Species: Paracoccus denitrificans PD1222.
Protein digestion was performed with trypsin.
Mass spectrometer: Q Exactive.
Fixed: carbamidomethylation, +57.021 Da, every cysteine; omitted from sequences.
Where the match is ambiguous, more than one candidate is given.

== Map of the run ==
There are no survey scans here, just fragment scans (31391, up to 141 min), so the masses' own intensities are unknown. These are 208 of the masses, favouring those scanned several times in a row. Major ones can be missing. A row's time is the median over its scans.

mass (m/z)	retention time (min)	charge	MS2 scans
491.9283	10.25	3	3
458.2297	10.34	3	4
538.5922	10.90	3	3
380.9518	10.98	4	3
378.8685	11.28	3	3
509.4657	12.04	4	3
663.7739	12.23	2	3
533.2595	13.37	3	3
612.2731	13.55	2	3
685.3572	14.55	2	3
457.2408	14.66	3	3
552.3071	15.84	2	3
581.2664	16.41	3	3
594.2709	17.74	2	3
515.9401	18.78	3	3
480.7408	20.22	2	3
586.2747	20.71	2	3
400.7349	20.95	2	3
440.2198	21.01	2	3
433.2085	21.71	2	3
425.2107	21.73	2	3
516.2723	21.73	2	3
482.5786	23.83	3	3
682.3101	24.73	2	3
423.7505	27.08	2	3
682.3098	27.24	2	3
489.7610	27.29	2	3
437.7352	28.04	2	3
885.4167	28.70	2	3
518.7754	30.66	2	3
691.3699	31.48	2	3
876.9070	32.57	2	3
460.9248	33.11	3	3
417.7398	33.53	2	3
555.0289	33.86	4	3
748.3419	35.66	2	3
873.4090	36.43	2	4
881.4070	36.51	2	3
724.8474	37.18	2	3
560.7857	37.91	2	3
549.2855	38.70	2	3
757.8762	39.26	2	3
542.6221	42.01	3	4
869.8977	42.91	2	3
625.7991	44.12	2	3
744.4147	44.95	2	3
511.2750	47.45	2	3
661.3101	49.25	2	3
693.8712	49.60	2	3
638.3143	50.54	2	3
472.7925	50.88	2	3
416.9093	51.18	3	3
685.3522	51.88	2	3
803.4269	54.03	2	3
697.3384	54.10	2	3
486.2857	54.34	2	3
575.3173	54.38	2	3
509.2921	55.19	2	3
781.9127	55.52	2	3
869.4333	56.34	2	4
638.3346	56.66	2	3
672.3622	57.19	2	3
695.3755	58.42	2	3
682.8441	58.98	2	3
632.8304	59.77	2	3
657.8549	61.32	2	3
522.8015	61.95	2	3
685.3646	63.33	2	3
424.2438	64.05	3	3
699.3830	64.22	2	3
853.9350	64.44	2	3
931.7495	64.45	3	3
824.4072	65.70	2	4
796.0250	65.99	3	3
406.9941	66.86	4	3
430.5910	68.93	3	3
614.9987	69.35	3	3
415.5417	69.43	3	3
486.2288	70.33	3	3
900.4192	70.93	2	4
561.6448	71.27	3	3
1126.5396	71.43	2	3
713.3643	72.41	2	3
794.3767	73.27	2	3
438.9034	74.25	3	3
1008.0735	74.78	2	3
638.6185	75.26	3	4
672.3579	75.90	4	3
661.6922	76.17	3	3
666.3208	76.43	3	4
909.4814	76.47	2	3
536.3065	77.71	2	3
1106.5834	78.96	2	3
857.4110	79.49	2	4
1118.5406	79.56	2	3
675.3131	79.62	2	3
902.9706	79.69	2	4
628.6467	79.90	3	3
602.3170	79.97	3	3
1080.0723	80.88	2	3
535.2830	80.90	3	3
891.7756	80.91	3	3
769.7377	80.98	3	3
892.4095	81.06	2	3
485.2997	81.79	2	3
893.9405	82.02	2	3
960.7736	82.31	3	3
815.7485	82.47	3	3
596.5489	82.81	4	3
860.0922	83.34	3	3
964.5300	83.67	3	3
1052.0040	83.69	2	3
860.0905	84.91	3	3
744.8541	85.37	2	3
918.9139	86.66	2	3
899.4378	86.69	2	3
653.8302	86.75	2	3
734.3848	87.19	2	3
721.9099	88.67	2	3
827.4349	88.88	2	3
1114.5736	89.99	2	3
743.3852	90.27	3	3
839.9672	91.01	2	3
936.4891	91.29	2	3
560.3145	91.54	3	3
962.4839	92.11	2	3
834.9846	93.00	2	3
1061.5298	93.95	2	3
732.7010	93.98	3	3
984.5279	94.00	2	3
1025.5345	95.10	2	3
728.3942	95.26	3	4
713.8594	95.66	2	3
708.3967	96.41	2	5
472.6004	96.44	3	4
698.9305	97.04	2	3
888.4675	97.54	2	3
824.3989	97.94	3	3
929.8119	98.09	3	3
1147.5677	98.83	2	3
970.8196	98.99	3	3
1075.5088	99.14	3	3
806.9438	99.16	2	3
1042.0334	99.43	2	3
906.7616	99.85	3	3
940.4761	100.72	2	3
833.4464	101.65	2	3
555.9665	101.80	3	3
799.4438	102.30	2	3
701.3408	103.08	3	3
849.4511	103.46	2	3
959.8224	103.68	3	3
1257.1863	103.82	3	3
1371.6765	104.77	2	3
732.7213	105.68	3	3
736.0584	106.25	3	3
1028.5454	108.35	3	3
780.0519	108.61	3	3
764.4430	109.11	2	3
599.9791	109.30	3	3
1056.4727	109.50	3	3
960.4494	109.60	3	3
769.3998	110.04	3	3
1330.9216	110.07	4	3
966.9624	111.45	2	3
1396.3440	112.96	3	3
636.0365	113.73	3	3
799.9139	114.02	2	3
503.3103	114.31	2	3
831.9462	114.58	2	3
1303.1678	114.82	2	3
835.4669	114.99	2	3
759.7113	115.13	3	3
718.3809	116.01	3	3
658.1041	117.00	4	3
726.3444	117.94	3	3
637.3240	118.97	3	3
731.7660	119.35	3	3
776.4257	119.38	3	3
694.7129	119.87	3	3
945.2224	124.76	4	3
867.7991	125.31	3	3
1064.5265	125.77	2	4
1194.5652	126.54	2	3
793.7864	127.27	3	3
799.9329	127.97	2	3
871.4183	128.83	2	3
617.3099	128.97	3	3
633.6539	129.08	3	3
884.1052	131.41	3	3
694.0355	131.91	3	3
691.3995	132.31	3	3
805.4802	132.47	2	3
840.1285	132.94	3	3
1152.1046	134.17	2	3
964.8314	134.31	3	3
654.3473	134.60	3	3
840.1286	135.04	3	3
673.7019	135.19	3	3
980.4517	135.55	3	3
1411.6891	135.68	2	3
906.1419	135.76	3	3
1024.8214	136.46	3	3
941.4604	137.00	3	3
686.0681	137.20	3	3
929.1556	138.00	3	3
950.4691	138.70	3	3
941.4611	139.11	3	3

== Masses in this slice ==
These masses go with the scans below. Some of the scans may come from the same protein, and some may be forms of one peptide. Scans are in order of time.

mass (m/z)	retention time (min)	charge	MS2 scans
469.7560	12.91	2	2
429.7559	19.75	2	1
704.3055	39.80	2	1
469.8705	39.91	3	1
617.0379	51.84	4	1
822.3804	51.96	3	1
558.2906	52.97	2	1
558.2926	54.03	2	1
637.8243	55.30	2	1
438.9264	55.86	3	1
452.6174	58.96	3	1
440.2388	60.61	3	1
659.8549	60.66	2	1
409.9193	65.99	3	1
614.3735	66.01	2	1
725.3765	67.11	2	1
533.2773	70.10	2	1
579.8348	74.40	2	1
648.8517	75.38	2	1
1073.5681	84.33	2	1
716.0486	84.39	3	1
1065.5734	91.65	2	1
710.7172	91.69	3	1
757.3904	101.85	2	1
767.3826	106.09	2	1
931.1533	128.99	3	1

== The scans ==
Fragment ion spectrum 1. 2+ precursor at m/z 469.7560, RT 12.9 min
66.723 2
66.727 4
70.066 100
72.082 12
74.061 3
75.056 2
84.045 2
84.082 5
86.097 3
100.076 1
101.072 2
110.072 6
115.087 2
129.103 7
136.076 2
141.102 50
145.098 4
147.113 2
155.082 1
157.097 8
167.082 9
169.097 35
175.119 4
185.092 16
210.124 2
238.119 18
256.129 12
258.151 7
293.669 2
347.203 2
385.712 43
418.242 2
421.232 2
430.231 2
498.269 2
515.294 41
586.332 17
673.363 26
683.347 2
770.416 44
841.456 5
ID: PAPSAPAATR [very likely]
Peak assignments: y1 +R 175.119, y3 +AT 347.203, y4 +A 418.242, y5 +P 515.294, y5++ 258.151, y6 +A 586.332, y6++ 293.669, y7 +S 673.363, y8 +P 770.416, y8++ 385.712, y9 +A 841.456, y9++ 421.232, b2 +PA 169.097, y5-NH3 498.269, a2 141.102, int PS-CO 157.097, int PS-H2O 167.082, int PS 185.092, int APS-H2O 238.119, int APS 256.129, imm. P 70.066, imm. T 74.061

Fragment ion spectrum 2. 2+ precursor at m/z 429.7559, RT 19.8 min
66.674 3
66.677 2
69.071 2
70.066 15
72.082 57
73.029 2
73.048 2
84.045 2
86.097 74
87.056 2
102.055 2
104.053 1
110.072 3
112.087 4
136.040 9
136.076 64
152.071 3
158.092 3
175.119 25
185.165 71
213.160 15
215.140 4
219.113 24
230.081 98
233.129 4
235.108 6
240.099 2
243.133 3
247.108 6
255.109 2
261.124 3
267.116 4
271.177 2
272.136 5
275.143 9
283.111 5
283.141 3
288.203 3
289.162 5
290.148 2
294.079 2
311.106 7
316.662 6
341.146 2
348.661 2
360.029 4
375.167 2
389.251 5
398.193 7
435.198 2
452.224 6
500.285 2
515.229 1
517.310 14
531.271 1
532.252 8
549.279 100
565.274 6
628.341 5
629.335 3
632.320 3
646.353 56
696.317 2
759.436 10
ID: VIEQTIR [near certain]
Peak assignments: y1 +R 175.119, y2 +I 288.203, y3 +T 389.251, y4 +Q 517.310, y5 +E 646.353, y6 +I 759.436, b2 +VI 213.160, y1-NH3 158.092, y2-NH3 271.177, y4-NH3 500.285, y5-H2O 628.341, a2 185.165, int TI 215.140, int IE 243.133, imm. V 72.082, imm. E-H2O 84.045, imm. L/I 86.097, imm. E 102.055, imm. R-NH3 112.087

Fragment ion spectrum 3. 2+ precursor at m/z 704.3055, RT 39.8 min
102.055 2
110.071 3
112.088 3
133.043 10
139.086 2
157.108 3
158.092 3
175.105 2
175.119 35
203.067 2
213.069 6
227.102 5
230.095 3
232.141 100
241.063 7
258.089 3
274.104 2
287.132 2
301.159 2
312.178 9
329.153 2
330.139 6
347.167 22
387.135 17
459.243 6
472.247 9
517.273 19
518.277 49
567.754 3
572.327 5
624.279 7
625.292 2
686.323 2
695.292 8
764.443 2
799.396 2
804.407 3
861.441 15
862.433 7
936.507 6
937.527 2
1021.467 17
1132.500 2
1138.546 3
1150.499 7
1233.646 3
ID: CPECGTMLFHR [near certain]
Peak assignments: y1 +R 175.119, y2 +H 312.178, y3 +F 459.243, y4 +L 572.327, y6 +TM 804.407, y7 +G 861.441, y8 +C 1021.467, y9 +E 1150.499, y10++ +P 624.279, b2 +CP 258.089, b3 +E 387.135, y1-H2O 157.108, y1-NH3 158.092, y9-H2O 1132.500, a1 133.043, a2 230.095, p-H2O++ 695.292, imm. E 102.055, imm. H 110.071, imm. R-NH3 112.088

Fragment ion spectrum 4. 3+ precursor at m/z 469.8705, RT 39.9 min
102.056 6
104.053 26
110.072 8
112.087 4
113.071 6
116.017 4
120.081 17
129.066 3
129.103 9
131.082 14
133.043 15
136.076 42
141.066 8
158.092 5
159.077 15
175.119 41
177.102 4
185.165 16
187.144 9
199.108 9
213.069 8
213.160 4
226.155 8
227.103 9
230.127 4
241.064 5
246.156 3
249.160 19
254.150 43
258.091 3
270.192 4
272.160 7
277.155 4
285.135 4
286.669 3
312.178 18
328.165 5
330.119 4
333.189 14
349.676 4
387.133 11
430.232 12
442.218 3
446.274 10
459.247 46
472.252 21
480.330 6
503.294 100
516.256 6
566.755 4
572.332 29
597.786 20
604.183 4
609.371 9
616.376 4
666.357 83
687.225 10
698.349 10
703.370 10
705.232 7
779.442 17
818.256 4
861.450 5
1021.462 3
Same neutral mass as scan 3, at another charge and at about the same time. The peaks in common include scan 3's b2, b3, y1, y2, y3, y4 and y8.
ID: CPECGTMLFHR [near certain]
Peak assignments: y1 +R 175.119, y2 +H 312.178, y3 +F 459.247, y3++ 230.127, y4 +L 572.332, y4++ 286.669, y5 +M 703.370, y8 +CGT 1021.462, b2 +CP 258.091, b3 +E 387.133, b5 +CG 604.183, b6 +T 705.232, y1-NH3 158.092, y3-NH3 442.218, y9-H2O++ 566.755, b6-H2O 687.225, b7-H2O 818.256, a1 133.043, imm. E 102.056, imm. M 104.053, imm. H 110.072, imm. R-NH3 112.087, imm. F 120.081
Further peaks fit a co-eluting peptide: GTLYGLSAR (2+, m/z 469.26): b2 159.077, y2 246.156, b3 272.160, y3 333.189, y4 446.274, y5 503.294, y6 666.357, y7 779.442

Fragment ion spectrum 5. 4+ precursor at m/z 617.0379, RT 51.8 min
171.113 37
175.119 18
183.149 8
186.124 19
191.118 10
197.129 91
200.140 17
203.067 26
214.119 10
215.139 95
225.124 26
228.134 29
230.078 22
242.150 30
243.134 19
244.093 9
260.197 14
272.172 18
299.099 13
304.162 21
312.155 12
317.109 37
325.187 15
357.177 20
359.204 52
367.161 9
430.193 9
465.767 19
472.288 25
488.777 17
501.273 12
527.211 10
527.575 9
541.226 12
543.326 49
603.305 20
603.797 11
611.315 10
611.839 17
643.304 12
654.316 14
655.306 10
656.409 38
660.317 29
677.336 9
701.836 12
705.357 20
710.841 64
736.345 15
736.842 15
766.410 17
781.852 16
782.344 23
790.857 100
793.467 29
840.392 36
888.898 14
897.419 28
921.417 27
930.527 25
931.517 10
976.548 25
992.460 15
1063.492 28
ID: ELSDNLNVCTNCDHHLAISPR [near certain]
Peak assignments: y1 +R 175.119, y2 +P 272.172, y3 +S 359.204, y4 +I 472.288, y5 +A 543.326, y6 +L 656.409, y7 +H 793.467, y8 +H 930.527, y8++ 465.767, y11++ +NCD 660.317, y12++ +T 710.841, y13++ +C 790.857, y13+++ 527.575, y14++ +V 840.392, y15++ +N 897.419, b2 +EL 243.134, y4-NH3++ 228.134, y12-H2O++ 701.836, y13-H2O++ 781.852, y13-NH3++ 782.344, y15-NH3++ 888.898, b2-H2O 225.124, b3-H2O 312.155, b5-H2O 541.226, b6-H2O 654.316, a2 215.139, int NV-CO 186.124, int SD 203.067, int NV 214.119, int DN 230.078, int SDN-H2O 299.099, int SDN 317.109, int LSDN 430.193

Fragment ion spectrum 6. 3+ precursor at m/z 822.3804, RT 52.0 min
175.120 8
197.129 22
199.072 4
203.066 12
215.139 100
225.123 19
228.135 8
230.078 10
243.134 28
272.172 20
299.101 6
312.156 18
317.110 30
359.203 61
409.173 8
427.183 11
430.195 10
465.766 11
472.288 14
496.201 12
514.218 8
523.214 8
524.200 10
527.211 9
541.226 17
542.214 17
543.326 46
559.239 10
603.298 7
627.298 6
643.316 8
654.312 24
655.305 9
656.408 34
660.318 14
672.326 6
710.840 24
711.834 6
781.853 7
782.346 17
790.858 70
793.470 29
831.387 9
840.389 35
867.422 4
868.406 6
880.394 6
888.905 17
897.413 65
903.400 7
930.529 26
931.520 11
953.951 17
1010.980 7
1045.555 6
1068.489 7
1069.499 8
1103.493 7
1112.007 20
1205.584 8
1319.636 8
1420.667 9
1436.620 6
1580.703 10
The same neutral mass as scan 5, at another charge and at about the same time. The peaks in common include scan 5's y7, y8, y8++, y11++, y12++, y13++, y14++ and y15++.
ID: ELSDNLNVCTNCDHHLAISPR [near certain]
Peak assignments: y1 +R 175.120, y2 +P 272.172, y3 +S 359.203, y4 +I 472.288, y5 +A 543.326, y6 +L 656.408, y7 +H 793.470, y8 +H 930.529, y8++ 465.766, y9 +D 1045.555, y10 +C 1205.584, y10++ 603.298, y11 +N 1319.636, y11++ 660.318, y12 +T 1420.667, y12++ 710.840, y13 +C 1580.703, y13++ 790.858, y14++ +V 840.389, y15++ +N 897.413, y16++ +L 953.951, y17++ +N 1010.980, y18++ +D 1068.489, y19++ +S 1112.007, b2 +EL 243.134, b5 +SDN 559.239, b6 +L 672.326, y4-NH3++ 228.135, y13-H2O++ 781.853, y13-NH3++ 782.346, y14-H2O++ 831.387, y15-NH3++ 888.905, y19-NH3++ 1103.493, b2-H2O 225.123, b3-H2O 312.156, b4-H2O 427.183, b5-H2O 541.226, b5-NH3 542.214, b6-H2O 654.312, b8-H2O 867.422, b8-NH3 868.406, a2 215.139, int SD 203.066, int DN 230.078, int SDN-H2O 299.101, int SDN 317.110, int LSDN 430.195

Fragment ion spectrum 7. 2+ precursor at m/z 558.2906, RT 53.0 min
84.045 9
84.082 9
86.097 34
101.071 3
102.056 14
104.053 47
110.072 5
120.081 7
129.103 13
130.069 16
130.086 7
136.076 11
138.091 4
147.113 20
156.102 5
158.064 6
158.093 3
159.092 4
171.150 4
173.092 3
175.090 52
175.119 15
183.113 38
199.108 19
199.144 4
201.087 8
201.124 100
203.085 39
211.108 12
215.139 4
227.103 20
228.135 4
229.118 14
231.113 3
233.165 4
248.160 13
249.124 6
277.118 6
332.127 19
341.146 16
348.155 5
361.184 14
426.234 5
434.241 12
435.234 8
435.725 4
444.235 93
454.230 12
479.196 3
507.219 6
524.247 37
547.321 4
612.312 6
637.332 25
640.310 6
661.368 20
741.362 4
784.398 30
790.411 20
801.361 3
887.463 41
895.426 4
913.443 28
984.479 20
ID: EVPENLWTK [near certain]
Peak assignments: y1 +K 147.113, y2 +T 248.160, y3 +W 434.241, y4 +L 547.321, y5 +N 661.368, y6 +E 790.411, y7 +P 887.463, y7++ 444.235, b2 +EV 229.118, y1-H2O 129.103, y1-NH3 130.086, y7-H2O++ 435.234, y7-NH3++ 435.725, b2-H2O 211.108, a1 102.056, a2 201.124, int PE-CO 199.108, int PE 227.103, int NL 228.135, int PEN 341.146, int PENL 454.230, int PENLW 640.310, int PENLWT 741.362, imm. E-H2O 84.045, imm. K-NH3 84.082, imm. L/I 86.097, imm. W 159.092
Further peaks fit a co-eluting peptide: MAEFIYGER (2+, m/z 558.26): y1 175.119, b2 203.085, b3 332.127, y3 361.184, b4 479.196, y4 524.247, y5 637.332, y6 784.398, y7 913.443, y8 984.479

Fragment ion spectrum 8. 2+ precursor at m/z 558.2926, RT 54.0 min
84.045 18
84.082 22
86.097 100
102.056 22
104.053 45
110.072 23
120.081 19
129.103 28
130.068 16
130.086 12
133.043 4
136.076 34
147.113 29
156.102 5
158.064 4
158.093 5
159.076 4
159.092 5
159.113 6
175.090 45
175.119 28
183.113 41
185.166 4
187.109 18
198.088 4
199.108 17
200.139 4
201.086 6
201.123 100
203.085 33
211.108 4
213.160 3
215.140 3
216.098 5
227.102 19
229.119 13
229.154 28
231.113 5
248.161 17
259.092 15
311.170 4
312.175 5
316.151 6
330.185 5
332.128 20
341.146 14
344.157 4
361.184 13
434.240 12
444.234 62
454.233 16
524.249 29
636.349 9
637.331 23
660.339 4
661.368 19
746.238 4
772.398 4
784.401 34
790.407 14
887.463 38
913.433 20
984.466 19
The same precursor as scan 7. Recurring here: that scan's b2, y1, y2, y3, y5, y6, y7 and y7++.
ID: EVPENLWTK [near certain]
Peak assignments: y1 +K 147.113, y2 +T 248.161, y3 +W 434.240, y5 +NL 661.368, y6 +E 790.407, y7 +P 887.463, y7++ 444.234, b2 +EV 229.119, y1-H2O 129.103, y1-NH3 130.086, y6-H2O 772.398, b2-H2O 211.108, a1 102.056, a2 201.123, int PEN 341.146, int PENL 454.233, imm. E-H2O 84.045, imm. K-NH3 84.082, imm. L/I 86.097, imm. W 159.092

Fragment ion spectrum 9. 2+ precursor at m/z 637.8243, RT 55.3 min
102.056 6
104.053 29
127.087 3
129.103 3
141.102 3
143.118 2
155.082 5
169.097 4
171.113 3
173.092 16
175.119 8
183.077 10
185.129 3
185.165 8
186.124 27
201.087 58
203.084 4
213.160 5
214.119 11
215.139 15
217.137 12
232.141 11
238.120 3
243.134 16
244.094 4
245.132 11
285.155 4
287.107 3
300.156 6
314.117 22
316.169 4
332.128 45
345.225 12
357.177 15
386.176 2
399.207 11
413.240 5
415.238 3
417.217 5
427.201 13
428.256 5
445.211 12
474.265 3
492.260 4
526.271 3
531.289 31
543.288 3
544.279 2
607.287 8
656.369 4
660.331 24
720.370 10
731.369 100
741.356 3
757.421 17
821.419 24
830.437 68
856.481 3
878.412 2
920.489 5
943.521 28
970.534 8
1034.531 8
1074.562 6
ID: EAMLVAEGEIGR [near certain]
Peak assignments: y1 +R 175.119, y2 +G 232.141, y3 +I 345.225, y4 +E 474.265, y5 +G 531.289, y6 +E 660.331, y7 +A 731.369, y8 +V 830.437, y9 +L 943.521, y10 +M 1074.562, b2 +EA 201.087, b3 +M 332.128, b4 +L 445.211, b5 +V 544.279, b2-H2O 183.077, b3-H2O 314.117, b4-H2O 427.201, b5-H2O 526.271, a1 102.056, a2 173.092, a4 417.217, int VA-CO 143.118, int VA 171.113, int LV-CO 185.165, int AM 203.084, int LV 213.160, int EI-CO 215.139, int ML-CO 217.137, int EI 243.134, int ML 245.132, int VAE 300.156, int AML 316.169, int VAEG 357.177, int LVAE 413.240, int AMLV 415.238, imm. M 104.053

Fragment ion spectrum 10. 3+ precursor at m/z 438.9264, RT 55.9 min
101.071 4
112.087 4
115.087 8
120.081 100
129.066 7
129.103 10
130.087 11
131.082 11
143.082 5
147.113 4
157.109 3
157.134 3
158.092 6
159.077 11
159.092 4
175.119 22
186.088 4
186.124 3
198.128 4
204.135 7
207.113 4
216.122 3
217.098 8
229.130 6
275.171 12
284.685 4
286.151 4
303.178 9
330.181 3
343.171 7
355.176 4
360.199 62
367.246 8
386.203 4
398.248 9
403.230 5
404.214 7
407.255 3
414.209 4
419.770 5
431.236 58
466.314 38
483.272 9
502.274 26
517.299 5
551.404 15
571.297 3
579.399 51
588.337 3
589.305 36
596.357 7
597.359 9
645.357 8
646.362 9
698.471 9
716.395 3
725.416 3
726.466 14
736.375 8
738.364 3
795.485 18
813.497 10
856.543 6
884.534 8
ID: RPLVLFSAAGGAR [near certain]
Peak assignments: y1 +R 175.119, y3 +GA 303.178, y4 +G 360.199, y5 +A 431.236, y5++ 216.122, y6 +A 502.274, y7 +S 589.305, y8 +F 736.375, b3 +RPL 367.246, b4 +V 466.314, b5 +L 579.399, b6 +F 726.466, b7 +S 813.497, b7++ 407.255, b8 +A 884.534, y1-H2O 157.109, y1-NH3 158.092, y2-NH3 229.130, y3-NH3 286.151, y4-NH3 343.171, y5-NH3 414.209, y7-H2O 571.297, b7-H2O 795.485, b7-H2O++ 398.248, a5 551.404, a6 698.471, a8 856.543, int AG-CO 101.071, int AA-CO 115.087, int AG 129.066, int SA-CO 131.082, int AA 143.082, int SA 159.077, int AGG 186.088, imm. R-NH3 112.087, imm. F 120.081
Further peaks fit a co-eluting peptide: KPAWIAGALEAGK (3+, m/z 437.92): y1 147.113, y2 204.135, y3 275.171, y4 404.214, b4 483.272, y5 517.299, y6 588.337, b5 596.357, y7 645.357, y8 716.395

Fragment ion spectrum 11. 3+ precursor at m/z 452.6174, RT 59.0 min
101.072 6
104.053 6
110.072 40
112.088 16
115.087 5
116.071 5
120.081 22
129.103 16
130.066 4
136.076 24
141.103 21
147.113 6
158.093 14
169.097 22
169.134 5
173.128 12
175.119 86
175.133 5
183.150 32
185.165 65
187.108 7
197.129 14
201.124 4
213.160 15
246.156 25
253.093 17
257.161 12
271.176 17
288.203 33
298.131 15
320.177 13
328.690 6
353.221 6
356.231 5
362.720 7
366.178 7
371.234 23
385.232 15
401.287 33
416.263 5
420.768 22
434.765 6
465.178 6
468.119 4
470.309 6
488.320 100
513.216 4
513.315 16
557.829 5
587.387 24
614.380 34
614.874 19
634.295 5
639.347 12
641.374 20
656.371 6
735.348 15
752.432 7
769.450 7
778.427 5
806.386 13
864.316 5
ID: KLREELVSILR [near certain]
Peak assignments: y1 +R 175.119, y2 +L 288.203, y3 +I 401.287, y4 +S 488.320, y5 +V 587.387, y9++ 557.829, y10++ +L 614.380, b5 656.371, b5++ 328.690, b6 +L 769.450, b6++ 385.232, b7++ +V 434.765, y1-NH3 158.093, y2-NH3 271.176, y4-H2O 470.309, b5-NH3 639.347, b5-NH3++ 320.177, b6-NH3 752.432, int VS-H2O 169.097, int SI-CO 173.128, int LV-CO 185.165, int VS 187.108, int SI 201.124, int LV 213.160, imm. R-NH3 112.088

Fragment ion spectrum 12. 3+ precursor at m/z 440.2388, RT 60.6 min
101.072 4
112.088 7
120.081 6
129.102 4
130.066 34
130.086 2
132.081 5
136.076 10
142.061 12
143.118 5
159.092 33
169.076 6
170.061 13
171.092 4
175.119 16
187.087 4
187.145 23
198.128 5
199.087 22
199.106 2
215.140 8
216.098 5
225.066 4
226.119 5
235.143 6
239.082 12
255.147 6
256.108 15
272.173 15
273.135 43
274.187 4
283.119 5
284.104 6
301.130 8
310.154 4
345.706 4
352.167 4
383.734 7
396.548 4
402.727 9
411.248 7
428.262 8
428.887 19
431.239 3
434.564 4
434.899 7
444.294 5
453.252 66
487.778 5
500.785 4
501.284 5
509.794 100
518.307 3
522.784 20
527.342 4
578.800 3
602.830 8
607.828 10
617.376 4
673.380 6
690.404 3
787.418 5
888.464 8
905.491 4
ID: NWITNYVRPR [near certain]
Peak assignments: y1 +R 175.119, y2 +P 272.173, y4 +VR 527.342, y5 +Y 690.404, y5++ 345.706, y6++ +N 402.727, y7 +T 905.491, y7++ 453.252, y8++ +I 509.794, y9++ +W 602.830, b2 +NW 301.130, y2-NH3 255.147, y3-NH3 411.248, y5-NH3 673.380, y6-NH3 787.418, y7-NH3 888.464, y8-H2O++ 500.785, y8-NH3++ 501.284, b2-H2O 283.119, b2-NH3 284.104, a2 273.135, p-NH3+++ 434.564, int IT-CO 187.145, int IT 215.140, int TN 216.098, imm. R-NH3 112.088, imm. Y 136.076, imm. W 159.092

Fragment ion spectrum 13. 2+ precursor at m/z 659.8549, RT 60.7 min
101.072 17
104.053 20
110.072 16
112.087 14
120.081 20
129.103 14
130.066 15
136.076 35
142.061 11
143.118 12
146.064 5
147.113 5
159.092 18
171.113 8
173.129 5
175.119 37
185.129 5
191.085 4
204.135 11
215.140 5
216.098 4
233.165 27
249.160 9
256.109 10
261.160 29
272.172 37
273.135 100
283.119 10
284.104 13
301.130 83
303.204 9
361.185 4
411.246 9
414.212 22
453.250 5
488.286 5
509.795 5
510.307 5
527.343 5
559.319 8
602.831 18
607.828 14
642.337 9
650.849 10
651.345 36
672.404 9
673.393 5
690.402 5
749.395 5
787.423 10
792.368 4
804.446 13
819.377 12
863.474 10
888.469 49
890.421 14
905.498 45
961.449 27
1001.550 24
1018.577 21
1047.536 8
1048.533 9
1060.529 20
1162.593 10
The same neutral mass as scan 12, at another charge and at about the same time. Shared peaks include that scan's y1, y2, y4, y5, y7, y7++, y8++ and y9++.
ID: NWITNYVRPR [near certain]
Peak assignments: y1 +R 175.119, y2 +P 272.172, y4 +VR 527.343, y5 +Y 690.402, y6 +N 804.446, y7 +T 905.498, y7++ 453.250, y8 +I 1018.577, y8++ 509.795, y9++ +W 602.831, b2 +NW 301.130, b3 +I 414.212, b6 +TNY 792.368, b8 +VR 1047.536, y3-NH3 411.246, y4-NH3 510.307, y6-NH3 787.423, y7-NH3 888.469, y8-NH3 1001.550, b2-H2O 283.119, b2-NH3 284.104, a2 273.135, p-H2O++ 650.849, p-NH3++ 651.345, int IT 215.140, int TN 216.098, imm. R-NH3 112.087, imm. Y 136.076, imm. W 159.092, b8 isotope 1048.533

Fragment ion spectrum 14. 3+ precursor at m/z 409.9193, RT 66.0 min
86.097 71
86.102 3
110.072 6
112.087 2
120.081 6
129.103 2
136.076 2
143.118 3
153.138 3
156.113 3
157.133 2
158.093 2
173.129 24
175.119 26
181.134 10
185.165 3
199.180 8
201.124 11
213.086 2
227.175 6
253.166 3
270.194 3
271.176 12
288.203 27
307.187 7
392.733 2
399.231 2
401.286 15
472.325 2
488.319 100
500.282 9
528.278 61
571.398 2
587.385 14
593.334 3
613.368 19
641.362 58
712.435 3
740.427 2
Against scan 11, the neutral mass is about 128.09 Da lighter. Recurring here: that scan's y1, y2, y3, y4 and y5. Moved by the same mass: that scan's b5 to 528.278 (b4 here), b6 to 641.362 (b5 here).
ID: LREELVSILR [near certain]
Peak assignments: y1 +R 175.119, y2 +L 288.203, y3 +I 401.286, y4 +S 488.319, y5 +V 587.385, b2 +LR 270.194, b3 +E 399.231, b4 +E 528.278, b5 +L 641.362, b6 +V 740.427, y1-NH3 158.093, y2-NH3 271.176, b2-NH3 253.166, a4 500.282, a5 613.368, a6 712.435, int SI-CO 173.129, int IL-CO 199.180, int SI 201.124, int IL 227.175, imm. L/I 86.097, imm. R-NH3 112.087

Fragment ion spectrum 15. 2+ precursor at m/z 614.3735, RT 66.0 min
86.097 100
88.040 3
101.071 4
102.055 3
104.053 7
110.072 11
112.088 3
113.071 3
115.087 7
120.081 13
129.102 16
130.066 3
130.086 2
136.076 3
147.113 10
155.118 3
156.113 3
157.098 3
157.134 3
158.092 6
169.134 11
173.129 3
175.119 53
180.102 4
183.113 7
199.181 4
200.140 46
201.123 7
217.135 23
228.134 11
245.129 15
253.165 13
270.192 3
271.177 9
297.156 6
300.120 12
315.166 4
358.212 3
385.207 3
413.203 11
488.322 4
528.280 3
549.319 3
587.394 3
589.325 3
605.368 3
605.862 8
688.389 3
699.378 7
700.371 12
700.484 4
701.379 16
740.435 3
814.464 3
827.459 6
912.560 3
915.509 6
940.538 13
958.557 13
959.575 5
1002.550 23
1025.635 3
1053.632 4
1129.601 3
Same neutral mass as scan 14, in a different charge state and at about the same time. Shared peaks include scan 14's b2, b4, b6, y1, y4 and y5.
ID: LREELVSILR [near certain]
Peak assignments: y1 +R 175.119, y4 +SIL 488.322, y5 +V 587.394, y6 +L 700.484, y8 +EE 958.557, b2 +LR 270.192, b4 +EE 528.280, b6 +LV 740.435, b7 +S 827.459, b8 +I 940.538, b9 +L 1053.632, y1-NH3 158.092, y2-NH3 271.177, y9-NH3++ 549.319, b2-NH3 253.165, a9 1025.635, p-H2O++ 605.368, p-NH3++ 605.862, int SI-CO 173.129, int SI-H2O 183.113, int SI 201.123, imm. L/I 86.097, imm. E 102.055, imm. R-NH3 112.088

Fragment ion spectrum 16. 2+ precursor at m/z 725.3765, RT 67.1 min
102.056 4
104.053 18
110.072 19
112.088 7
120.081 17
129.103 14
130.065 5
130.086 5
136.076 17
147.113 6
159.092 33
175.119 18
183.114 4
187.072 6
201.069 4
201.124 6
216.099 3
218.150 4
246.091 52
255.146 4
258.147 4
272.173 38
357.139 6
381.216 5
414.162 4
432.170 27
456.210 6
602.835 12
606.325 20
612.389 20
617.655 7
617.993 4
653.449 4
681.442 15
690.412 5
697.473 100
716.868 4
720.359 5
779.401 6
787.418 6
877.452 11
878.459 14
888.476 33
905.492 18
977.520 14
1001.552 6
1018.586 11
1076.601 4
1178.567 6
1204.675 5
Against scan 13, the neutral mass is about 131.04 Da heavier. The peaks in common include that scan's y1, y2, y5, y7, y8 and y9++. Moved by the same mass: that scan's b2 to 432.170 (b3 here), b8 to 1178.567 (b9 here).
ID: MNWITNYVRPR [near certain]
Peak assignments: y1 +R 175.119, y2 +P 272.173, y5 +YVR 690.412, y7 +TN 905.492, y8 +I 1018.586, y9 +W 1204.675, y9++ 602.835, b2 +MN 246.091, b3 +W 432.170, b9 1178.567, y2-NH3 255.146, y6-NH3 787.418, y7-NH3 888.476, y8-NH3 1001.552, b3-H2O 414.162, p-NH3++ 716.868, int TN 216.099, imm. M 104.053, imm. R-NH3 112.088, imm. Y 136.076, imm. W 159.092

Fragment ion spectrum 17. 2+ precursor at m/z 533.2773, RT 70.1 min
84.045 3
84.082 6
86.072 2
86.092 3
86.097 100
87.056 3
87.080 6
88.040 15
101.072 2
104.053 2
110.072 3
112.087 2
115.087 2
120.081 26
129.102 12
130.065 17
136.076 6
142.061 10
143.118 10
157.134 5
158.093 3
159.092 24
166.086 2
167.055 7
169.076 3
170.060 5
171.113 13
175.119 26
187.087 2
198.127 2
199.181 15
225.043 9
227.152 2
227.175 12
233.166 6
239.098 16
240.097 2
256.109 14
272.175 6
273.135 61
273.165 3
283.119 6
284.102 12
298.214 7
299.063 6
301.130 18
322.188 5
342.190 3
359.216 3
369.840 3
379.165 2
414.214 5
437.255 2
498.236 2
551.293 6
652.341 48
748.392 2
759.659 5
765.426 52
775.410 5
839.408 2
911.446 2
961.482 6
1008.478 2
Relative to scan 12, this peptide measures about 253.15 Da lighter. The peaks in common include that scan's b2 and y1. Moved by the same mass: that scan's y5 to 437.255 (y3 here), y7 to 652.341 (y5 here).
ID: NWITNYVR [near certain]
Peak assignments: y1 +R 175.119, y3 +YV 437.255, y4 +N 551.293, y5 +T 652.341, y6 +I 765.426, b2 +NW 301.130, b3 +I 414.214, y1-NH3 158.093, b2-H2O 283.119, b2-NH3 284.102, b4-NH3 498.236, a1 87.056, a2 273.135, int TNY 379.165, imm. L/I 86.097, imm. R-NH3 112.087, imm. Y 136.076, imm. W 159.092

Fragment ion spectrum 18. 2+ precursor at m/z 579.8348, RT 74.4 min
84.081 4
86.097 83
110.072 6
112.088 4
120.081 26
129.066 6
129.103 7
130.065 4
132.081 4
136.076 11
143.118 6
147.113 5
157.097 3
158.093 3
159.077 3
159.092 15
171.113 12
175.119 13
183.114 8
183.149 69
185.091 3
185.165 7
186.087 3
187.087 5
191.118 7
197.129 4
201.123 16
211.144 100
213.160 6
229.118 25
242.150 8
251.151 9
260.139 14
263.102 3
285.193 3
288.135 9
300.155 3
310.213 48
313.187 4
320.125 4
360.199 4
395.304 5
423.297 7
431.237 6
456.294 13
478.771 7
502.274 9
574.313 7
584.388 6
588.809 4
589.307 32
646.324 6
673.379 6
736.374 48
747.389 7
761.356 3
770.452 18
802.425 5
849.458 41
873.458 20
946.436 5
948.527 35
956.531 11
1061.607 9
Relative to scan 10, this peptide measures about 156.10 Da lighter. Recurring here: that scan's y1, y4, y5, y6, y7 and y8. Moved by the same mass: that scan's b3 to 211.144 (b2 here), b4 to 310.213 (b3 here), b5 to 423.297 (b4 here).
ID: PLVLFSAAGGAR [near certain]
Peak assignments: y1 +R 175.119, y4 +GGA 360.199, y5 +A 431.237, y6 +A 502.274, y7 +S 589.307, y8 +F 736.374, y9 +L 849.458, y10 +V 948.527, y11 +L 1061.607, b2 +PL 211.144, b3 +V 310.213, b4 +L 423.297, y1-NH3 158.093, a2 183.149, a4 395.304, int AG 129.066, int SA 159.077, int LV-CO 185.165, int AGG 186.087, int LV 213.160, imm. L/I 86.097, imm. R-NH3 112.088, imm. F 120.081

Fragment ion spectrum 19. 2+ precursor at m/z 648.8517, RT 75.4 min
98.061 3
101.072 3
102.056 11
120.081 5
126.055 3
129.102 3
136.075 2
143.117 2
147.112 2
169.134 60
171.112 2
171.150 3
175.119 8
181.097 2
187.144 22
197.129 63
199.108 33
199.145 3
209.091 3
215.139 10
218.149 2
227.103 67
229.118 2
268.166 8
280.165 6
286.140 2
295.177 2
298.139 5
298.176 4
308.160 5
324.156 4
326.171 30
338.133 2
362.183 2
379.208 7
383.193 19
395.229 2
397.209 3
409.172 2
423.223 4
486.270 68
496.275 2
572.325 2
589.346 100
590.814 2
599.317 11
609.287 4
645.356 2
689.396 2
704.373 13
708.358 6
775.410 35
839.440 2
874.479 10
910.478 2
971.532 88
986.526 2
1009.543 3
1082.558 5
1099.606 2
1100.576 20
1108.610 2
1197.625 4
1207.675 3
ID: VPEPVADPLGFR [near certain]
Peak assignments: y1 +R 175.119, y3 +GF 379.208, y5 +PL 589.346, y6 +D 704.373, y7 +A 775.410, y8 +V 874.479, y9 +P 971.532, y9++ 486.270, y10 +E 1100.576, y11 +P 1197.625, y11++ 599.317, b2 +VP 197.129, b3 +E 326.171, b4 +P 423.223, b7 +VAD 708.358, y3-NH3 362.183, y5-NH3 572.325, y10-H2O 1082.558, b3-H2O 308.160, a2 169.134, a3 298.176, a4 395.229, int VA-CO 143.117, int VA 171.112, int PE-CO 199.108, int PE-H2O 209.091, int PE 227.103, int PVA 268.166, int VAD 286.140, int PEP 324.156, int PVAD 383.193, int EPVA 397.209, int PEPVAD 609.287, imm. E 102.056, imm. F 120.081
Further peaks fit a co-eluting peptide: TLEPEAVVVVAGHGAEAVAK (3+, m/z 649.69): y1 147.112, b2 215.139, y2 218.149, y7 645.356, y9 839.440, y10 910.478, y11 1009.543, y12 1108.610, y13 1207.675

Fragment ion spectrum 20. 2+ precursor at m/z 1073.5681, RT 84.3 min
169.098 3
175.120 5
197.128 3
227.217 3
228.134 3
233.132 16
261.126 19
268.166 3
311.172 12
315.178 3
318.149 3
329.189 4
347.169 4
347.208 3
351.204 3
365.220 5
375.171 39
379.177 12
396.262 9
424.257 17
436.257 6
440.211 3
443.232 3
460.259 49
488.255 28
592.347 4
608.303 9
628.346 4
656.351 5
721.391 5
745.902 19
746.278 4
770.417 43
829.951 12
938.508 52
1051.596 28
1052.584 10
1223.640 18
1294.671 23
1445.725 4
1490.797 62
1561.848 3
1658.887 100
ID: M(ox)LGGLPAPVAGDLPAPGPTATAR [near certain]
Peak assignments: y1 +R 175.120, y3 +TA 347.208, y8 770.417, y10 +PA 938.508, y11 +L 1051.596, y13 +GD 1223.640, y14 +A 1294.671, y16 +PV 1490.797, y16++ 745.902, y17 +A 1561.848, y18 +P 1658.887, y18++ 829.951, b2 +M(ox)L 261.126, b3 +G 318.149, b4 +G 375.171, b5 +L 488.255, b7 +PA 656.351, y3-H2O 329.189, b2-CH4SO 197.128, b4-CH4SO 311.172, b5-CH4SO 424.257, b7-CH4SO 592.347, a2 233.132, a5 460.259, a7 628.346, int PA 169.098, int LGG 228.134, int GLP 268.166, int PAPV 365.220, int PAPVA 436.257, int PVAGD 440.211

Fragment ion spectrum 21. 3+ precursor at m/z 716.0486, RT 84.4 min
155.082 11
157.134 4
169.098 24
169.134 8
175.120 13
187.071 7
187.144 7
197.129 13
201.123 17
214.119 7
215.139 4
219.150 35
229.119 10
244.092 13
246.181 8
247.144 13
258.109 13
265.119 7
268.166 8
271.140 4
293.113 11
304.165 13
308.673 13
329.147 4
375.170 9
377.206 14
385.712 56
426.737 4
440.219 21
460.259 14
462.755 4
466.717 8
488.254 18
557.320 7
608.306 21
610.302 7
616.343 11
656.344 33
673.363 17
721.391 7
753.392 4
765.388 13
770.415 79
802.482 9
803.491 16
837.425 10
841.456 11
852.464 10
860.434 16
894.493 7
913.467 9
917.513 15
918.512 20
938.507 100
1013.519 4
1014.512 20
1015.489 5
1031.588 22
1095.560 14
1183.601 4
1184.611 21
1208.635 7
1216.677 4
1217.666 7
Same neutral mass as scan 20, at another charge and at about the same time. Shared peaks include that scan's b4, b5, b7, y1, y8 and y10.
ID: M(ox)LGGLPAPVAGDLPAPGPTATAR [near certain]
Peak assignments: y1 +R 175.120, y6 616.343, y6++ 308.673, y7 +G 673.363, y8 +P 770.415, y8++ 385.712, y9 +A 841.456, y10 +P 938.507, b4 375.170, b5 +L 488.254, b7 +PA 656.344, b8 +P 753.392, b9 +V 852.464, b12 +AGD 1095.560, b13 +L 1208.635, b2-CH4SO 197.129, a5 460.259, int PG 155.082, int PA 169.098, int DL-CO 201.123, int DL 229.119, int AGD 244.092, int GLP 268.166

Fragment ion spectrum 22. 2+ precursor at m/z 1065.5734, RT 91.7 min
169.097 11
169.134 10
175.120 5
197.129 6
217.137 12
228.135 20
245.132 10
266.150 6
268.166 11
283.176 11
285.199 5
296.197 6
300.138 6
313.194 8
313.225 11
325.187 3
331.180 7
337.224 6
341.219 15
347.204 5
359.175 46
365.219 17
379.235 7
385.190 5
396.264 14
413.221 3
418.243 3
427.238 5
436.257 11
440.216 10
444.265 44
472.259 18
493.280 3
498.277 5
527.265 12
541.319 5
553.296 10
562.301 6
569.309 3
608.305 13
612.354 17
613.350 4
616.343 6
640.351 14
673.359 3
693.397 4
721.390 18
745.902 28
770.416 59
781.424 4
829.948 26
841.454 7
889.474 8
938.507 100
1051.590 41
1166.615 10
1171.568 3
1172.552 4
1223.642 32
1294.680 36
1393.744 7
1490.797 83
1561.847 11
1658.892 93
Relative to scan 20, this peptide measures about 15.99 Da lighter. The peaks in common include scan 20's y11, y13, y14, y16, y16++, y17, y18 and y18++. Moved by the same mass: scan 20's b2 to 245.132, b4 to 359.175, b5 to 472.259, b7 to 640.351.
ID: MLGGLPAPVAGDLPAPGPTATAR [near certain]
Peak assignments: y1 +R 175.120, y3 +TA 347.204, y4 +A 418.243, y6 +PT 616.343, y7 +G 673.359, y8 +P 770.416, y9 +A 841.454, y10 +P 938.507, y11 +L 1051.590, y12 +D 1166.615, y13 +G 1223.642, y14 +A 1294.680, y15 +V 1393.744, y16 +P 1490.797, y16++ 745.902, y17 +A 1561.847, y17++ 781.424, y18 +P 1658.892, y18++ 829.948, b2 +ML 245.132, b4 +GG 359.175, b5 +L 472.259, b6 +P 569.309, b7 +A 640.351, a2 217.137, a4 331.180, a5 444.265, a6 541.319, a7 612.354, int PA 169.097, int PV-CO 169.134, int PV 197.129, int LGG 228.135, int PAP 266.150, int GLP 268.166, int GGLP 325.187, int LGGL 341.219, int PAPV 365.219, int LPAP 379.235, int PAPVA 436.257, int PVAGD 440.216, int PAPVAG 493.280, int PVAGDL 553.296

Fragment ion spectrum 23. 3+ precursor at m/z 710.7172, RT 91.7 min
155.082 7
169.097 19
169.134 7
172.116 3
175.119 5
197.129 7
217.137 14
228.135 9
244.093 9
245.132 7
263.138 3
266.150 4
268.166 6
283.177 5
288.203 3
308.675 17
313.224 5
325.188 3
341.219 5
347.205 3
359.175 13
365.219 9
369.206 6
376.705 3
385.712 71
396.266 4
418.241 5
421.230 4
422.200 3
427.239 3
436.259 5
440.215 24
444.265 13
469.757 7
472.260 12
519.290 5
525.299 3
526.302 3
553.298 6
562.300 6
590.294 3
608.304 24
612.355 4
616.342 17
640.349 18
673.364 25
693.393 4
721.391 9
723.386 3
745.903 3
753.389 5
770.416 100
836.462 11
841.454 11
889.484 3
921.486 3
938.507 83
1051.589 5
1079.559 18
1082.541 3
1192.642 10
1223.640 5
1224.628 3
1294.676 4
Same neutral mass as scan 22, in a different charge state and at about the same time. Recurring here: scan 22's y7, y8, y9, y10, y11, y13, y14 and y16++.
ID: MLGGLPAPVAGDLPAPGPTATAR [near certain]
Peak assignments: y1 +R 175.119, y3 +TA 347.205, y4 +A 418.241, y5 +T 519.290, y6 +P 616.342, y6++ 308.675, y7 +G 673.364, y8 +P 770.416, y8++ 385.712, y9 +A 841.454, y9++ 421.230, y10 +P 938.507, y10++ 469.757, y11 +L 1051.589, y11++ 526.302, y13 +GD 1223.640, y14 +A 1294.676, y16++ +PV 745.903, b2 +ML 245.132, b4 +GG 359.175, b5 +L 472.260, b7 +PA 640.349, b12 1079.559, b13 +L 1192.642, y8-NH3 753.389, y8-H2O++ 376.705, y10-NH3 921.486, a2 217.137, a5 444.265, a7 612.355, int PG 155.082, int PA 169.097, int PV-CO 169.134, int PV 197.129, int LGG 228.135, int AGD 244.093, int PAP 266.150, int GLP 268.166, int GGLP 325.188, int LGGL 341.219, int PAPV 365.219, int PAPVA 436.259, int PVAGD 440.215, int PVAGDL 553.298

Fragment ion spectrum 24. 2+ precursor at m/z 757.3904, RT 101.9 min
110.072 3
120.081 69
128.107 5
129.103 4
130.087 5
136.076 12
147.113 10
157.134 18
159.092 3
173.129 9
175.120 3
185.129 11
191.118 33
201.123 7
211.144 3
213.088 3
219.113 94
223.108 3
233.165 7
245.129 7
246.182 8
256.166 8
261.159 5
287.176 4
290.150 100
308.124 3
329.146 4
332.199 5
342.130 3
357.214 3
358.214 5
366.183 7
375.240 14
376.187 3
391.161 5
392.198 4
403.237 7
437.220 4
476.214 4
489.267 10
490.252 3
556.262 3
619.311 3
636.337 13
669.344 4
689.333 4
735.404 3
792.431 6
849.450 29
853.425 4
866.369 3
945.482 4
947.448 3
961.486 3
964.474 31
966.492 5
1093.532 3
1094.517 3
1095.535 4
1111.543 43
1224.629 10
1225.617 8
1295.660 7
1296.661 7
ID: FAALFDGGVFNEVK [near certain]
Peak assignments: y1 +K 147.113, y2 +V 246.182, y4 +NE 489.267, y5 +F 636.337, y6 +V 735.404, y7 +G 792.431, y8 +G 849.450, y9 +D 964.474, y10 +F 1111.543, y11 +L 1224.629, y12 +A 1295.660, b2 +FA 219.113, b3 +A 290.150, b4 +L 403.237, y1-H2O 129.103, y1-NH3 130.087, y3-H2O 357.214, y5-NH3 619.311, y9-NH3 947.448, y10-H2O 1093.532, y10-NH3 1094.517, a2 191.118, a4 375.240, int AL-CO 157.134, int AL 185.129, int LF-CO 233.165, int AAL 256.166, int LF 261.159, int DGGV 329.146, int ALF 332.199, int LFD 376.187, int FNE 391.161, imm. F 120.081, y12 isotope 1296.661

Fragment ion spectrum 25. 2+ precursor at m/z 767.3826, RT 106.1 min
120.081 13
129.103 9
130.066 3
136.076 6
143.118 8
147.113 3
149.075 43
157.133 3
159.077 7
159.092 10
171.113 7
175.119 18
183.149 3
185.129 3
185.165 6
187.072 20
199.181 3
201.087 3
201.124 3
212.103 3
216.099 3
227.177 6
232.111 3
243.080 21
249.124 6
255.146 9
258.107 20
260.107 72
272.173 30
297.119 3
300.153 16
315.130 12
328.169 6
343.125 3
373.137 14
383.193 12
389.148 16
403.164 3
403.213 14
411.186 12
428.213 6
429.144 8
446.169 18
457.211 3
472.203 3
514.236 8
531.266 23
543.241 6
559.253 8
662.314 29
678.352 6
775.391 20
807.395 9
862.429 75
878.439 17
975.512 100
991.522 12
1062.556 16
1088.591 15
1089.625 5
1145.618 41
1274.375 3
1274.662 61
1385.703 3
ID: MQEGILSLMQMPR [near certain]
Peak assignments: y1 +R 175.119, y2 +P 272.173, y3 +M 403.213, y4 +Q 531.266, y5 +M 662.314, y6 +L 775.391, y7 +S 862.429, y8 +L 975.512, y9 +I 1088.591, y10 +G 1145.618, y11 +E 1274.662, b2 +MQ 260.107, b3 +E 389.148, b4 +G 446.169, b5 +I 559.253, y2-NH3 255.146, y4-NH3 514.236, y12-NH3 1385.703, b2-NH3 243.080, b4-NH3 429.144, a2 232.111, int GI-CO 143.118, int EG-CO 159.077, int GI 171.113, int EG 187.072, int IL-CO 199.181, int LS 201.124, int IL 227.177, int QE 258.107, int QEG-H2O 297.119, int EGI 300.153, int QEG 315.130, int QEGI 428.213

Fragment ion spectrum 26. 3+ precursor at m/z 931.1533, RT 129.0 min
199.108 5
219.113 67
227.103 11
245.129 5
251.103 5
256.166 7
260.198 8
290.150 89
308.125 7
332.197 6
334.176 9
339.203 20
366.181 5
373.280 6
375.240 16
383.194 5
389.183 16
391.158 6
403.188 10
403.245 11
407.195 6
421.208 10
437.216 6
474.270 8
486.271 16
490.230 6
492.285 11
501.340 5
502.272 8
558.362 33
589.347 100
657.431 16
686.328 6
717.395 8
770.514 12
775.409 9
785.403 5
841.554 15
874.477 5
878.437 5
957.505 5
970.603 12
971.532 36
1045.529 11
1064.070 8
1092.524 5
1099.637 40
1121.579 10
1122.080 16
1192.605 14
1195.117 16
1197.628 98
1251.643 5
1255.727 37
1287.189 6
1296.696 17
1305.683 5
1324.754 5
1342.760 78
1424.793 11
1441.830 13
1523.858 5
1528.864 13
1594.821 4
Compared with scan 24, this peptide measures about 1277.67 Da heavier. Recurring here: scan 24's b2 and b3. Moved by the same mass: that scan's y1 to 1424.793 (y13 here), y2 to 1523.858 (y14 here).
ID: FAALFDGGVFNEVKVPEPVADPLGFR [near certain]
Peak assignments: y5 589.347, y7 +AD 775.409, y8 +V 874.477, y9 +P 971.532, y9++ 486.271, y11 +PE 1197.628, y12 +V 1296.696, y13 +K 1424.793, y14 +V 1523.858, y17++ +FNE 957.505, y20++ +GGV 1064.070, y21++ +D 1121.579, y22++ +F 1195.117, y23++ +L 1251.643, y24++ +A 1287.189, b2 +FA 219.113, b3 +A 290.150, b9 878.437, b15 1594.821, int PE-CO 199.108, int PE 227.103, int AAL 256.166, int ALF 332.197, int PVAD 383.194, int FNE 391.158, int VFNE 490.230, y21++ isotope 1122.080
Further peaks fit a co-eluting peptide: IGYSVSGVEEALVGQILK (2+, m/z 931.52): y2 260.198, b3 334.176, y3 373.280, b4 421.208, y4 501.340, y5 558.362, y6 657.431, y7 770.514, y8 841.554, b11 1092.524, y10 1099.637, y12 1255.727, y13 1342.760, y14 1441.830, y15 1528.864

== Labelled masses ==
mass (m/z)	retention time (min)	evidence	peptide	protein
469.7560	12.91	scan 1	PAPSAPAATR	-
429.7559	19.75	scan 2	VIEQTIR	accD
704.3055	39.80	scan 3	CPECGTMLFHR	accD
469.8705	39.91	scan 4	CPECGTMLFHR	accD
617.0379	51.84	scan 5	ELSDNLNVCTNCDHHLAISPR	accD
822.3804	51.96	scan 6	ELSDNLNVCTNCDHHLAISPR	accD
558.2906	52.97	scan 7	EVPENLWTK	accD
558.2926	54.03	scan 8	EVPENLWTK	accD
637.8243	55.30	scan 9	EAMLVAEGEIGR	accD
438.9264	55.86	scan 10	RPLVLFSAAGGAR	accD
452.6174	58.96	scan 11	KLREELVSILR	accD
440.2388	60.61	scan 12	NWITNYVRPR	accD
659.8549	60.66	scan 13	NWITNYVRPR	accD
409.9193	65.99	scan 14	LREELVSILR	accD
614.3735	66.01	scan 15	LREELVSILR	accD
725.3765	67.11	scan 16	MNWITNYVRPR	accD
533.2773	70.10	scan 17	NWITNYVR	accD
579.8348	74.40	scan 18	PLVLFSAAGGAR	accD
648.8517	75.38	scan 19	VPEPVADPLGFR	accD
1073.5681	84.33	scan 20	M(ox)LGGLPAPVAGDLPAPGPTATAR	accD
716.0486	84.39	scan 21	M(ox)LGGLPAPVAGDLPAPGPTATAR	accD
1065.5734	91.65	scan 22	MLGGLPAPVAGDLPAPGPTATAR	accD
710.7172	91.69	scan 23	MLGGLPAPVAGDLPAPGPTATAR	accD
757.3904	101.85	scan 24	FAALFDGGVFNEVK	accD
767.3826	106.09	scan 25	MQEGILSLMQMPR	accD
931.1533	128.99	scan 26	FAALFDGGVFNEVKVPEPVADPLGFR	accD

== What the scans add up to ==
- Scans 2, 3, 4, 5, 6, 7, 8, 9, 10, 11, 12, 13, 14, 15, 16, 17, 18, 19, 20, 21, 22, 23, 24, 25 and 26: 17 peptides of Acetyl-coenzyme A carboxylase carboxyl transferase subunit beta (accD, A1B3I5). These scans cover residues 1-11, 20-60, 63-88, 108-119, 156-181, 234-240 and 267-300 of its 313 residues.